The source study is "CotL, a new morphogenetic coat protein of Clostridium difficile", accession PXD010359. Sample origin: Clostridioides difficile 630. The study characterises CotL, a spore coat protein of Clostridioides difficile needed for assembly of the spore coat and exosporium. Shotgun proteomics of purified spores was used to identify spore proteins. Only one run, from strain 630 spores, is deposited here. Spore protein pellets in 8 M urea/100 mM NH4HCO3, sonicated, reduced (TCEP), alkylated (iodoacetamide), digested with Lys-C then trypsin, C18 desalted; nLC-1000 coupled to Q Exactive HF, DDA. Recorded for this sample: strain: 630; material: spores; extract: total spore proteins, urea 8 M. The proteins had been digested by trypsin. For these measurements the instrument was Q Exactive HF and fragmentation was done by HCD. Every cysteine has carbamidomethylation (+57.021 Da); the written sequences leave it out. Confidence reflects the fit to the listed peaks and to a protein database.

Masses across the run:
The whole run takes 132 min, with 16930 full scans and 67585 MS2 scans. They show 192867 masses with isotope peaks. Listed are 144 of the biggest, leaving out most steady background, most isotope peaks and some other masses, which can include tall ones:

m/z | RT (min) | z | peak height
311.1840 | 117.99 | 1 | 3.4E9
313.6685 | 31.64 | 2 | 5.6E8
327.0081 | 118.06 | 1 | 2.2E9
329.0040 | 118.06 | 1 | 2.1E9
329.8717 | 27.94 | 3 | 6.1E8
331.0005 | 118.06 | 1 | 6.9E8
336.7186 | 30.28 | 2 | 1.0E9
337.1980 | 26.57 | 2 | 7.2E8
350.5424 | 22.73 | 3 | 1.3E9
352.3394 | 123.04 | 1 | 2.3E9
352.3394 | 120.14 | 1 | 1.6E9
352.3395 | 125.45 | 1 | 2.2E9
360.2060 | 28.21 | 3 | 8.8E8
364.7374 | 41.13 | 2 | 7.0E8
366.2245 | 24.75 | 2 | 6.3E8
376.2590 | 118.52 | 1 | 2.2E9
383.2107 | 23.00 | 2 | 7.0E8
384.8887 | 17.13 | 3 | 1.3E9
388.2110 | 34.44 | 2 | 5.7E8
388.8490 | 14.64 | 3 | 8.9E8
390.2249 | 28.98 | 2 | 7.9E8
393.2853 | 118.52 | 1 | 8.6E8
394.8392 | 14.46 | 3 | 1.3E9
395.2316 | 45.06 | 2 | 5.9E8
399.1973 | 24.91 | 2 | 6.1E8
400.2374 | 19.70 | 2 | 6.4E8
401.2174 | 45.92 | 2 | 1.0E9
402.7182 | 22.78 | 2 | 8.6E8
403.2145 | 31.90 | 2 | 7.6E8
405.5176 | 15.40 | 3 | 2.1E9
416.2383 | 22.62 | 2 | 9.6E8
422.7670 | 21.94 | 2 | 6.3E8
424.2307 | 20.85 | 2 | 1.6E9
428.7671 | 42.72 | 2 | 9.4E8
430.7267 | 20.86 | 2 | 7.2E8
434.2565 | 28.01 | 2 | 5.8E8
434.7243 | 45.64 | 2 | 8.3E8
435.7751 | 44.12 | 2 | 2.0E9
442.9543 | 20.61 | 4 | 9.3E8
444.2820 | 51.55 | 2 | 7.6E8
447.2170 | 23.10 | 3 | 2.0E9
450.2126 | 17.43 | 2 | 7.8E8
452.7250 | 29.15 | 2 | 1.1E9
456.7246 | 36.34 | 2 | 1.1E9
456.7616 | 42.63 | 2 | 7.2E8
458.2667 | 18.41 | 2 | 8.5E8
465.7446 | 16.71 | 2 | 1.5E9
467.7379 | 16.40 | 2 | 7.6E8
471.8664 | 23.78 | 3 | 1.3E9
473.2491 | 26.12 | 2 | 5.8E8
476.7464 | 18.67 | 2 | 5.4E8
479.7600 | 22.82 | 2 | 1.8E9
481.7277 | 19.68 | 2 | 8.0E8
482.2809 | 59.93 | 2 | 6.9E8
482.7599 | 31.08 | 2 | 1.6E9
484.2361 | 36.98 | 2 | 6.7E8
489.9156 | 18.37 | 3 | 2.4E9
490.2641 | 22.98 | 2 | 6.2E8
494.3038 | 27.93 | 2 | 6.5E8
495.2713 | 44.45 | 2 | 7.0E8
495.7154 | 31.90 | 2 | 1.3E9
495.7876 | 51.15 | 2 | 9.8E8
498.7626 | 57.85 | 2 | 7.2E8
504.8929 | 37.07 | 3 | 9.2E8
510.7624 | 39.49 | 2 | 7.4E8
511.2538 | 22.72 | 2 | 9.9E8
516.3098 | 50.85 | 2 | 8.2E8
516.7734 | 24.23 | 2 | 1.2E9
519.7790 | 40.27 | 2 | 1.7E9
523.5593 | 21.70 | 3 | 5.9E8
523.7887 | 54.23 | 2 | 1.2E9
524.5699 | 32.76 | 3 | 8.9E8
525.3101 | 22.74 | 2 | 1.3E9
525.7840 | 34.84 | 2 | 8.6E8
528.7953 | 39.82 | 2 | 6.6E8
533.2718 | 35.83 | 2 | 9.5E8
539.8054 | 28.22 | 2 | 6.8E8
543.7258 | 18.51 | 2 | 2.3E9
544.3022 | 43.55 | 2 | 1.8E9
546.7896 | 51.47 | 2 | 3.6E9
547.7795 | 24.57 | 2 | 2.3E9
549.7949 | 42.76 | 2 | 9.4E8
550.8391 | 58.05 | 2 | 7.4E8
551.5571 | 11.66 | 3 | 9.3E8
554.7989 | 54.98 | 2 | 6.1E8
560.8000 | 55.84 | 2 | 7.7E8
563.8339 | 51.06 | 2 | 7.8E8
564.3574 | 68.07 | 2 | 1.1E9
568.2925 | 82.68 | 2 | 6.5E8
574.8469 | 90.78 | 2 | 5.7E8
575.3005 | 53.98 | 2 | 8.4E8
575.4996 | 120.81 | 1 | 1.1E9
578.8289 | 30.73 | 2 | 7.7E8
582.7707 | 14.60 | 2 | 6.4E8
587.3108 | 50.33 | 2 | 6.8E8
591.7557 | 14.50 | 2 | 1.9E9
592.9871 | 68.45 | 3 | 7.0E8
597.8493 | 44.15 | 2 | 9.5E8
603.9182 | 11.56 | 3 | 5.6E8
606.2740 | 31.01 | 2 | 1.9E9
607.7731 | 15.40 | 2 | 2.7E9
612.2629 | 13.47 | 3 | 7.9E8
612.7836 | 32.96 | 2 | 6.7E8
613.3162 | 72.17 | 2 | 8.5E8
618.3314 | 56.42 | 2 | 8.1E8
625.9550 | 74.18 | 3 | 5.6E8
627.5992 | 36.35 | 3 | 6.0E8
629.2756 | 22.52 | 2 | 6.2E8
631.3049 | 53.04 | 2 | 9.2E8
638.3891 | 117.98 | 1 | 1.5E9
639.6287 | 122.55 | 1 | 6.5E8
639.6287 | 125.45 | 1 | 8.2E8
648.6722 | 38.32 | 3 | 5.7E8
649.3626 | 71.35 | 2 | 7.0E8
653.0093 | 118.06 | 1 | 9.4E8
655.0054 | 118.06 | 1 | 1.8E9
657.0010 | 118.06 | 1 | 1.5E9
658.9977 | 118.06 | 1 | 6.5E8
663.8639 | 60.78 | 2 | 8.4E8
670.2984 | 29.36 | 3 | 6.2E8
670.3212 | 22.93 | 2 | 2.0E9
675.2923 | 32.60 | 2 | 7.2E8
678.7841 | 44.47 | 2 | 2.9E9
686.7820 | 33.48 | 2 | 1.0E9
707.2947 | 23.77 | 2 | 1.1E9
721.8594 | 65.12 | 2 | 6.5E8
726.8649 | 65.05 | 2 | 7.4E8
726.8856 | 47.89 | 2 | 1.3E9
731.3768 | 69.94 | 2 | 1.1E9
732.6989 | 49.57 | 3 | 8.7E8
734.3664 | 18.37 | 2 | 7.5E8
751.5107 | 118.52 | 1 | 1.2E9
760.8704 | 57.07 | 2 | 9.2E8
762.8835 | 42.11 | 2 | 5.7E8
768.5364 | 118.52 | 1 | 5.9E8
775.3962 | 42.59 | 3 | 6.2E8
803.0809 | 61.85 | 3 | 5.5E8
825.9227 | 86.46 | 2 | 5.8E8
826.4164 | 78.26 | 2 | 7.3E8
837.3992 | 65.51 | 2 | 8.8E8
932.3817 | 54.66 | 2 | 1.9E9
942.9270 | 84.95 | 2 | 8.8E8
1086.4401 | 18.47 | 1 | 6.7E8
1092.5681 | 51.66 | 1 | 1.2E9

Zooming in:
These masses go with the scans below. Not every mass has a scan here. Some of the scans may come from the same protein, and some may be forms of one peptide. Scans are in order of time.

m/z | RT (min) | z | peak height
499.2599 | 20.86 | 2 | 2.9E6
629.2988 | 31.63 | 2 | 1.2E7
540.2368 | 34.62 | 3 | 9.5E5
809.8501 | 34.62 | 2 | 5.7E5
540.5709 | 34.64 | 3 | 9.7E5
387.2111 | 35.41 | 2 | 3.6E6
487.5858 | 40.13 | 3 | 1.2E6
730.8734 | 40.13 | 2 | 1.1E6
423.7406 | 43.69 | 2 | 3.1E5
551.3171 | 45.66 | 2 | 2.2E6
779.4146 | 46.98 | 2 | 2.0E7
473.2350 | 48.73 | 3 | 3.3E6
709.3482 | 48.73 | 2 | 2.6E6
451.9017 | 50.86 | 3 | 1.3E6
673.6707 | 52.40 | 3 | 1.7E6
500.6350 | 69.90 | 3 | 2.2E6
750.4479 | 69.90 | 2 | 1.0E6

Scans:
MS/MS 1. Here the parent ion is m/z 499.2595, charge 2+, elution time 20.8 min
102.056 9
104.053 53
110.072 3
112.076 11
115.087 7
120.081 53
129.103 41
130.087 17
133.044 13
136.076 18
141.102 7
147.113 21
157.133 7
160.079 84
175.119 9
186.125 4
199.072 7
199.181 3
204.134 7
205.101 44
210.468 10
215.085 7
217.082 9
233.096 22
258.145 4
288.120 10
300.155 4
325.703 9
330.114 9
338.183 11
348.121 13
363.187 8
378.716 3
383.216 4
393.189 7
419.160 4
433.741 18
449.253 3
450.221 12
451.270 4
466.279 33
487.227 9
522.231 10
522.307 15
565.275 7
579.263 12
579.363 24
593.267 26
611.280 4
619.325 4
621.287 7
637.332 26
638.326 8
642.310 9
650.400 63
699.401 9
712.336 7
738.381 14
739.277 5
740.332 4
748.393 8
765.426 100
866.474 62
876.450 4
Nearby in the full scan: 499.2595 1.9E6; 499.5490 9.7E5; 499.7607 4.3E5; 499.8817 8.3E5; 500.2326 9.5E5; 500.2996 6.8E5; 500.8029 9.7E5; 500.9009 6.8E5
Interpreted peaks:
  147.113 y1 +K
  466.279 y3 +YR
  579.363 y4 +I
  650.400 y5 +A
  325.703 y5²⁺
  765.426 y6 +D
  383.216 y6²⁺
  866.474 y7 +T
  433.741 y7²⁺
  233.096 b2 +MT
  348.121 b3 +D
  419.160 b4 +A
  129.103 y1-H2O
  130.087 y1-NH3
  449.253 y3-NH3
  748.393 y6-NH3
  215.085 b2-H2O
  330.114 b3-H2O
  205.101 a2
  199.072 int. TD-H2O
  217.082 int. TD
  288.120 int. TDA
  300.155 int. DAI
  104.053 Imm-M
  136.076 Imm-Y
Shortlist:
1. MTDAIYRK, probability 99%
Source protein: Dihydropteroate synthase (folP, Q18BX0)

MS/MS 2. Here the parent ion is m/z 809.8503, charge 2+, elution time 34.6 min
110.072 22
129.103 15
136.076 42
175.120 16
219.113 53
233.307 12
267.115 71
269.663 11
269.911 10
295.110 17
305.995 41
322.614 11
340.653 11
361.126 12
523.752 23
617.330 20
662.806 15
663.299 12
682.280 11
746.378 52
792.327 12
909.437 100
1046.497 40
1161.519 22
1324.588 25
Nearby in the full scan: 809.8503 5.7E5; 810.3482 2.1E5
Interpreted peaks:
  175.120 y1 +R
  617.330 y5
  746.378 y6 +E
  909.437 y7 +Y
  1046.497 y8 +H
  523.752 y8²⁺
  1161.519 y9 +D
  1324.588 y10 +Y
  662.806 y10²⁺
  295.110 b2 +YM
  267.115 a2
  110.072 Imm-H
  136.076 Imm-Y
Shortlist:
1. YMYDHYENQVTR, probability 99%
Source protein: serine-type D-Ala-D-Ala carboxypeptidase (CD630_05150, Q188W3)

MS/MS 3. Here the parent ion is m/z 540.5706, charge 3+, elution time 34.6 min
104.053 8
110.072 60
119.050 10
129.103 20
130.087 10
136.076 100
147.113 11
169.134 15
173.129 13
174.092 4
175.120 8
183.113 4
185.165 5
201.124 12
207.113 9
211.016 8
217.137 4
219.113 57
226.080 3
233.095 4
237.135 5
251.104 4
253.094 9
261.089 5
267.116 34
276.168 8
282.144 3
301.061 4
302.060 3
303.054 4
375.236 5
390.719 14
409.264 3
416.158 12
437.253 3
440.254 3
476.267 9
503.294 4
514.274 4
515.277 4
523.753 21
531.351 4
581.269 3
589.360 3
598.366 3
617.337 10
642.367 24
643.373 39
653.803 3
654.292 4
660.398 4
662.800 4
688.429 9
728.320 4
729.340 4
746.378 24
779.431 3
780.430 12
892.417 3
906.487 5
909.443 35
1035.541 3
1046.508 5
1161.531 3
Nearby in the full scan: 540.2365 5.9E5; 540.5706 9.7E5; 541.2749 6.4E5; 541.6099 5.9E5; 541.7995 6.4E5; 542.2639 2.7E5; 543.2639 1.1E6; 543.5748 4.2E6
Interpreted peaks:
  175.120 y1 +R
  276.168 y2 +T
  375.236 y3 +V
  503.294 y4 +Q
  617.337 y5 +N
  746.378 y6 +E
  909.443 y7 +Y
  1046.508 y8 +H
  523.753 y8²⁺
  1161.531 y9 +D
  581.269 y9²⁺
  662.800 y10²⁺ +Y
  728.320 y11²⁺ +M
  892.417 y7-NH3
  654.292 y10-NH3²⁺
  267.116 a2
  173.129 int. VT-CO
  183.113 int. VT-H2O
  201.124 int. VT
  253.094 int. DH
  416.158 int. YDH
  104.053 Imm-M
  110.072 Imm-H
  136.076 Imm-Y
Shortlist:
1. YMYDHYENQVTR picked at isotope +1, probability 99%
Source protein: serine-type D-Ala-D-Ala carboxypeptidase (CD630_05150, Q188W3)

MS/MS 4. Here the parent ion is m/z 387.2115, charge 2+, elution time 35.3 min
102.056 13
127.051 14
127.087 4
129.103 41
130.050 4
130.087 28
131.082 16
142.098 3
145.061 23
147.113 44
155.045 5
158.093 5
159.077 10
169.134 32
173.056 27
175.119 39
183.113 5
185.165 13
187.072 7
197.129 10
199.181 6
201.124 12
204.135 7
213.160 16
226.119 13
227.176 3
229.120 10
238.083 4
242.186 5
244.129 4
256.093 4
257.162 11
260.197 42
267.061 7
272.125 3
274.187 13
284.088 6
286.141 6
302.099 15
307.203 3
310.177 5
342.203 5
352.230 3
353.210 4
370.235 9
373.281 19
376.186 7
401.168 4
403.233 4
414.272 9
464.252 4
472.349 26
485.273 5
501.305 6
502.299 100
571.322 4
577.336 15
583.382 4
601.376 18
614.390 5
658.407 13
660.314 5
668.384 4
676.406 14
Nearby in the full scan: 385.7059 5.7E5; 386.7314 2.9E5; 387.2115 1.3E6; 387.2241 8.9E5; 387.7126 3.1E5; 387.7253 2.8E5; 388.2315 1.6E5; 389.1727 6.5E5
Interpreted peaks:
  175.119 y1 +R
  274.187 y2 +V
  502.299 y4 +DI
  173.056 b2 +DG
  272.125 b3 +V
  158.093 y1-NH3
  257.162 y2-NH3
  485.273 y4-NH3
  155.045 b2-H2O
  145.061 a2
  244.129 a3
Shortlist:
1. DGVDIVR, probability 30%
Source protein: Dihydropteroate synthase (folP, Q18BX0), if the peptide is right
Likely also present: DGEVILK, charge 2, m/z 387.22; its peaks: y1 147.113, y2 260.197, b3 302.099, y3 373.281, b4 401.168, y4 472.349

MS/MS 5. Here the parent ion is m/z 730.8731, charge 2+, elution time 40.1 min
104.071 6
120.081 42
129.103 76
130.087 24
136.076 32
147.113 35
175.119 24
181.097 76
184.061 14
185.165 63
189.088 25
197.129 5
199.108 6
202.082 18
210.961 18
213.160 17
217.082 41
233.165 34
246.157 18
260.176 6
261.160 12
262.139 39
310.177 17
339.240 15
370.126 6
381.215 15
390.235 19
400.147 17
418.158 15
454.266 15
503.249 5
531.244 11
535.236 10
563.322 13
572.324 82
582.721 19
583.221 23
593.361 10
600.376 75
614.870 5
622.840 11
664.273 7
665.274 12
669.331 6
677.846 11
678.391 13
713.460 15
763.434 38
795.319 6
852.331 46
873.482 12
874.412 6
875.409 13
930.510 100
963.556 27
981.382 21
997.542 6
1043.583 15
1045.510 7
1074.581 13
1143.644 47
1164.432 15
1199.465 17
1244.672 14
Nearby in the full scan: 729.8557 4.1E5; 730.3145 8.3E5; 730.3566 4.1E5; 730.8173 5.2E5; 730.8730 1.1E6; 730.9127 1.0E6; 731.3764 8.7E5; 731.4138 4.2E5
Interpreted peaks:
  147.113 y1 +K
  262.139 y2 +D
  390.235 y3 +K
  600.376 y5 +PL
  713.460 y6 +I
  873.482 y7 +C
  930.510 y8 +G
  1043.583 y9 +I
  1244.672 y11 +SN
  622.840 y11²⁺
  217.082 b2 +SE
  418.158 b4 +SN
  531.244 b5 +I
  129.103 y1-H2O
  130.087 y1-NH3
  400.147 b4-H2O
  189.088 a2
  503.249 a5
  339.240 int. PLK
  454.266 int. PLKD
Shortlist:
1. SESNIGCIPLKDK, probability 99%
Source protein: serine-type D-Ala-D-Ala carboxypeptidase (CD630_05150, Q188W3)

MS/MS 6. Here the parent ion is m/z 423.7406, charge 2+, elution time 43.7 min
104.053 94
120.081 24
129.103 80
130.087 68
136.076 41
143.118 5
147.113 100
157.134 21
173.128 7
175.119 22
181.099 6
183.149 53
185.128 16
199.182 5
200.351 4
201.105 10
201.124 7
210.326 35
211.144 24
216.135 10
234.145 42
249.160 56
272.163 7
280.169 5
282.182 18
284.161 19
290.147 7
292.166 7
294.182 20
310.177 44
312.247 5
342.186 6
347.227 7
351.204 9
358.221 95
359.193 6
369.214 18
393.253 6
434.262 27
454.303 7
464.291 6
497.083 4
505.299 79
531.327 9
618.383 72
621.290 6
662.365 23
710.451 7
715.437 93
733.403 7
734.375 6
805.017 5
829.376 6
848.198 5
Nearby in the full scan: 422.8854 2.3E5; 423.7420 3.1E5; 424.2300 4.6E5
Interpreted peaks:
  147.113 y1 +K
  234.145 y2 +S
  347.227 y3 +L
  434.262 y4 +S
  505.299 y5 +A
  618.383 y6 +L
  715.437 y7 +P
  358.221 y7²⁺
  342.186 b3 +MPL
  129.103 y1-H2O
  130.087 y1-NH3
  216.135 y2-H2O
  201.105 a2
  157.134 int. LA-CO
  173.128 int. SL-CO
  183.149 int. PL-CO
  185.128 int. LA
  201.124 int. SL
  211.144 int. PL
  272.163 int. LAS
  282.182 int. PLA
  359.193 int. ASLS
  369.214 int. PLAS
  104.053 Imm-M
Shortlist:
1. MPLASLSK, probability 99%
Source protein: serine-type D-Ala-D-Ala carboxypeptidase (CD630_05150, Q188W3)

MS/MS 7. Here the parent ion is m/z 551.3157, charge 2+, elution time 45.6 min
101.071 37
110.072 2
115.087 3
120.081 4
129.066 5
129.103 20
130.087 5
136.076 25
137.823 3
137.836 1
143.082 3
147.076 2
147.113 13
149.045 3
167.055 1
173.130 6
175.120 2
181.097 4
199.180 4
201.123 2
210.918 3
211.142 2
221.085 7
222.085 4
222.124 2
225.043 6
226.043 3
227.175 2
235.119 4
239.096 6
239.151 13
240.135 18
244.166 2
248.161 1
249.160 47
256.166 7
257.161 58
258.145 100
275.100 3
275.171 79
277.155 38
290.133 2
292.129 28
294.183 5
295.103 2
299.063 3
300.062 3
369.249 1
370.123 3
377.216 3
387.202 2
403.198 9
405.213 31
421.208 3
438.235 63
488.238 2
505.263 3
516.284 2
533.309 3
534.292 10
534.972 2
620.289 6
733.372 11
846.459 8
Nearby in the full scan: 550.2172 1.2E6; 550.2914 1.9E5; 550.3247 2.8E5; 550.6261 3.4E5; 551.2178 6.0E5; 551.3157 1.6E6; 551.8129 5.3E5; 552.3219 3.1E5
Interpreted peaks:
  147.113 y1 +K
  248.161 y2 +T
  505.263 y4 +QE
  620.289 y5 +D
  733.372 y6 +I
  846.459 y7 +L
  143.082 b2 +AA
  256.166 b3 +L
  369.249 b4 +L
  129.103 y1-H2O
  130.087 y1-NH3
  488.238 y4-NH3
  115.087 a2
  101.071 Imm-Q
Shortlist:
1. AALLIDQETK, probability 85%
Source protein: serine-type D-Ala-D-Ala carboxypeptidase (CD630_05150, Q188W3)

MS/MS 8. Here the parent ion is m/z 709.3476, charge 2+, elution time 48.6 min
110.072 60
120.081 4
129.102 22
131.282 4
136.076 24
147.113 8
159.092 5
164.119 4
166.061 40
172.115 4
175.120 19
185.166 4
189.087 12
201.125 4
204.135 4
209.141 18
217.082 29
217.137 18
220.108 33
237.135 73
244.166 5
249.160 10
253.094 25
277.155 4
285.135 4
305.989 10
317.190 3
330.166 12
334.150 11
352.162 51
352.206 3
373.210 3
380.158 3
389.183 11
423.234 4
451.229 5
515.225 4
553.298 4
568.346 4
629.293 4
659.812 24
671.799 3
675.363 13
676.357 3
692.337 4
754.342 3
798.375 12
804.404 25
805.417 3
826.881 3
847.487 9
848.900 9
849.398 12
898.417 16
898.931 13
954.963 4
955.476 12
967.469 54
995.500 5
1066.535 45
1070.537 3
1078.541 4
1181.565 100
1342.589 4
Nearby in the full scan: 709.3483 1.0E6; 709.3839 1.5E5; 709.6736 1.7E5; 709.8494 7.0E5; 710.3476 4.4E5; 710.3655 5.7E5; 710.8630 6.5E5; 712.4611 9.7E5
Interpreted peaks:
  175.120 y1 +R
  317.190 y3 +AA
  675.363 y6 +NLM
  804.404 y7 +E
  967.469 y8 +Y
  1066.535 y9 +V
  1181.565 y10 +D
  659.812 y11²⁺ +H
  237.135 b2 +VH
  352.162 b3 +D
  451.229 b4 +V
  334.150 b3-H2O
  209.141 a2
  423.234 a4
  253.094 int. HD
  515.225 int. HDVY
  110.072 Imm-H
  136.076 Imm-Y
Shortlist:
1. VHDVYENLMAAR, probability 99%
Source protein: Dihydropteroate synthase (folP, Q18BX0)

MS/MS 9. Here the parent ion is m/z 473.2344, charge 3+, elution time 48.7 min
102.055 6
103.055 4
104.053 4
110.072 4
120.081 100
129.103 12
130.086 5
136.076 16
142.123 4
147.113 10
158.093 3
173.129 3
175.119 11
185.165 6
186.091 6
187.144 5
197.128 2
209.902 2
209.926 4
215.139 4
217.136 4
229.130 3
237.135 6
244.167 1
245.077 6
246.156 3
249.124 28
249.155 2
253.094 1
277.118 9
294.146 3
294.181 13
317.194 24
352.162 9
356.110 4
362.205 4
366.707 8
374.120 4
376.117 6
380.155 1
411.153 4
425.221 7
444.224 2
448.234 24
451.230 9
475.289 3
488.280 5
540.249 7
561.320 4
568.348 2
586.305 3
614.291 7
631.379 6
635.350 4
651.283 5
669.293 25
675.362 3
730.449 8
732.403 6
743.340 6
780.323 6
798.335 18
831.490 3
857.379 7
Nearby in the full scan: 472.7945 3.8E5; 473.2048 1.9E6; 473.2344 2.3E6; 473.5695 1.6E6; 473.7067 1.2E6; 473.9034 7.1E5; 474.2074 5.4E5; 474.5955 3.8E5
Same neutral mass as scan 8, in a different charge state and at about the same time. Shared peaks include scan 8's b2, b3, b4, y1, y3 and y6.
Interpreted peaks:
  175.119 y1 +R
  246.156 y2 +A
  317.194 y3 +A
  448.234 y4 +M
  561.320 y5 +L
  675.362 y6 +N
  237.135 b2 +VH
  352.162 b3 +D
  451.230 b4 +V
  614.291 b5 +Y
  743.340 b6 +E
  857.379 b7 +N
  158.093 y1-NH3
  229.130 y2-NH3
  102.055 Imm-E
  104.053 Imm-M
  110.072 Imm-H
  136.076 Imm-Y
Shortlist:
1. VHDVYENLMAAR, probability 99%
Source protein: Dihydropteroate synthase (folP, Q18BX0)

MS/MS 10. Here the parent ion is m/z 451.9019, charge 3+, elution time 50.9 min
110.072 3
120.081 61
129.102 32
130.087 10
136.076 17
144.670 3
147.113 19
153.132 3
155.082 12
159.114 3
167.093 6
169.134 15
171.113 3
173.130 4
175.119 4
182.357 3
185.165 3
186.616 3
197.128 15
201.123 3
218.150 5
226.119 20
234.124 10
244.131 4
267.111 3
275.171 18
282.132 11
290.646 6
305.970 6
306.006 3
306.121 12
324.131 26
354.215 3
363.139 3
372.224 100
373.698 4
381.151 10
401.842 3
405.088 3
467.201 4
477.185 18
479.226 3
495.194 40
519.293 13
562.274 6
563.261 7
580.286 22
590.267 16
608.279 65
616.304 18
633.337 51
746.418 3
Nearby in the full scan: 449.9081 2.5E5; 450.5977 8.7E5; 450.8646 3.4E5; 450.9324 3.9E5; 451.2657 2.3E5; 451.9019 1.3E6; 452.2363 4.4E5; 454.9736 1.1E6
Interpreted peaks: nothing assigned
Shortlist: unidentified

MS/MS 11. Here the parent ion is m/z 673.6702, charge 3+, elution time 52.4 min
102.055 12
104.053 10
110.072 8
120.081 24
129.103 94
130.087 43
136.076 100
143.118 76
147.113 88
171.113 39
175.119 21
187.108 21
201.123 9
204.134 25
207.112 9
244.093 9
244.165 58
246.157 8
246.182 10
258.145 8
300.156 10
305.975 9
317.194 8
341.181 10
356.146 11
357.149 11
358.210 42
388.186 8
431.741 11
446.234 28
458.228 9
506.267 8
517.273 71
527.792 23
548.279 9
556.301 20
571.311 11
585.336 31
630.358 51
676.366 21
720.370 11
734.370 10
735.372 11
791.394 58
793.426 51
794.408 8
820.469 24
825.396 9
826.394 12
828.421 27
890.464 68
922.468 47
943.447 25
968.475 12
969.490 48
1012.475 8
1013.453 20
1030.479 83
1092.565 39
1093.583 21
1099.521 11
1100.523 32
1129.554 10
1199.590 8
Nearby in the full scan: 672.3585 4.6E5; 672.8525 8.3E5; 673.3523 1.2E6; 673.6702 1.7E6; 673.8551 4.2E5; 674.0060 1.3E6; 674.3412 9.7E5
Interpreted peaks:
  147.113 y1 +K
  244.165 y2 +P
  358.210 y3 +N
  585.336 y5 +NI
  828.421 y7 +NE
  943.447 y8 +D
  1030.479 y9 +S
  1129.554 y10 +V
  458.228 b4
  571.311 b5 +L
  734.370 b6 +Y
  791.394 b7 +G
  890.464 b8 +V
  129.103 y1-H2O
  130.087 y1-NH3
  341.181 y3-NH3
  1012.475 y9-H2O
  1013.453 y9-NH3
  187.108 a2
  244.093 int. NE
  102.055 Imm-E
  136.076 Imm-Y
Shortlist:
1. VDKDLYGVVSDNENINPK, probability 99%
Source protein: serine-type D-Ala-D-Ala carboxypeptidase (CD630_05150, Q188W3)

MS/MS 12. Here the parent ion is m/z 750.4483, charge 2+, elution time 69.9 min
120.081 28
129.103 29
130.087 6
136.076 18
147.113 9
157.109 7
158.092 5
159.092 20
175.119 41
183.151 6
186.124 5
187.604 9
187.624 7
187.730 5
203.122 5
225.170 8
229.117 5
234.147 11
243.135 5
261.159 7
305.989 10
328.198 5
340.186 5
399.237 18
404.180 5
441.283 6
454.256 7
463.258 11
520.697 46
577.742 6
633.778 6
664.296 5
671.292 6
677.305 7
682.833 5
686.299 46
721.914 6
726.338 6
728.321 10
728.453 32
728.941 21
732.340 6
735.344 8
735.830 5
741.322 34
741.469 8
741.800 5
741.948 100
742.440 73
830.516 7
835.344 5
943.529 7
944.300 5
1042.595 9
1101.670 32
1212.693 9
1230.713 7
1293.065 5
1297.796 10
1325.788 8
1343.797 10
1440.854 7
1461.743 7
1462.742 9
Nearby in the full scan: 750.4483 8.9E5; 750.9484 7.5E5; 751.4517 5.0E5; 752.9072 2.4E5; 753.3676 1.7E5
Interpreted peaks:
  175.119 y1 +R
  830.516 y8
  1101.670 y11 +GTI
  1230.713 y12 +E
  1343.797 y13 +L
  399.237 b3 +RLE
  943.529 b9
  1042.595 b10 +V
  1212.693 b12 +LG
  1325.788 b13 +I
  157.109 y1-H2O
  158.092 y1-NH3
  328.198 y3-NH3
  441.283 y4-NH3
  741.469 y7-H2O
  463.258 b9-H2O²⁺
  1297.796 a13
  243.135 int. LE
Shortlist:
1. RLEGTIATTVLGIR, probability 99%
Source protein: Dihydropteroate synthase (folP, Q18BX0)

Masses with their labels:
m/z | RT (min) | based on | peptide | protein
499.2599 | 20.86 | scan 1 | MTDAIYRK | folP
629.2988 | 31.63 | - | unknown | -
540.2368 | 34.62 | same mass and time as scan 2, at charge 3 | YMYDHYENQVTR | serine-type D-Ala-D-Ala carboxypeptidase (Q188W3)
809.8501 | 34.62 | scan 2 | YMYDHYENQVTR | serine-type D-Ala-D-Ala carboxypeptidase (Q188W3)
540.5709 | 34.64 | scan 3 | YMYDHYENQVTR picked at isotope +1 | serine-type D-Ala-D-Ala carboxypeptidase (Q188W3)
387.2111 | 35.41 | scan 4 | DGVDIVR (only a guess) | folP, if the peptide is right
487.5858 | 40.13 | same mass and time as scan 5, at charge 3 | SESNIGCIPLKDK | serine-type D-Ala-D-Ala carboxypeptidase (Q188W3)
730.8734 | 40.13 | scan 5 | SESNIGCIPLKDK | serine-type D-Ala-D-Ala carboxypeptidase (Q188W3)
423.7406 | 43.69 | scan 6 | MPLASLSK | serine-type D-Ala-D-Ala carboxypeptidase (Q188W3)
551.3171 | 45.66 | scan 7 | AALLIDQETK | serine-type D-Ala-D-Ala carboxypeptidase (Q188W3)
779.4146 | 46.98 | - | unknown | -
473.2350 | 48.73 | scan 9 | VHDVYENLMAAR | folP
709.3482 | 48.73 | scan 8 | VHDVYENLMAAR | folP
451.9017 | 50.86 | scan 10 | unknown | -
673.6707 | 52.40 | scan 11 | VDKDLYGVVSDNENINPK | serine-type D-Ala-D-Ala carboxypeptidase (Q188W3)
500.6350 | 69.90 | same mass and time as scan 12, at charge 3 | RLEGTIATTVLGIR | folP
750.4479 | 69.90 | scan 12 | RLEGTIATTVLGIR | folP

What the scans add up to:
- Scans 1, 8, 9 and 12: 3 peptides of Dihydropteroate synthase (folP, Q18BX0). These scans cover residues 227-240 and 248-267 of its 267 residues. Scan 4 may belong here too.
- Scans 2, 3, 5, 6, 7 and 11: 5 peptides of serine-type D-Ala-D-Ala carboxypeptidase (CD630_05150, Q188W3). These scans cover residues 36-45, 57-64, 192-203, 322-339 and 375-387 of its 409 residues.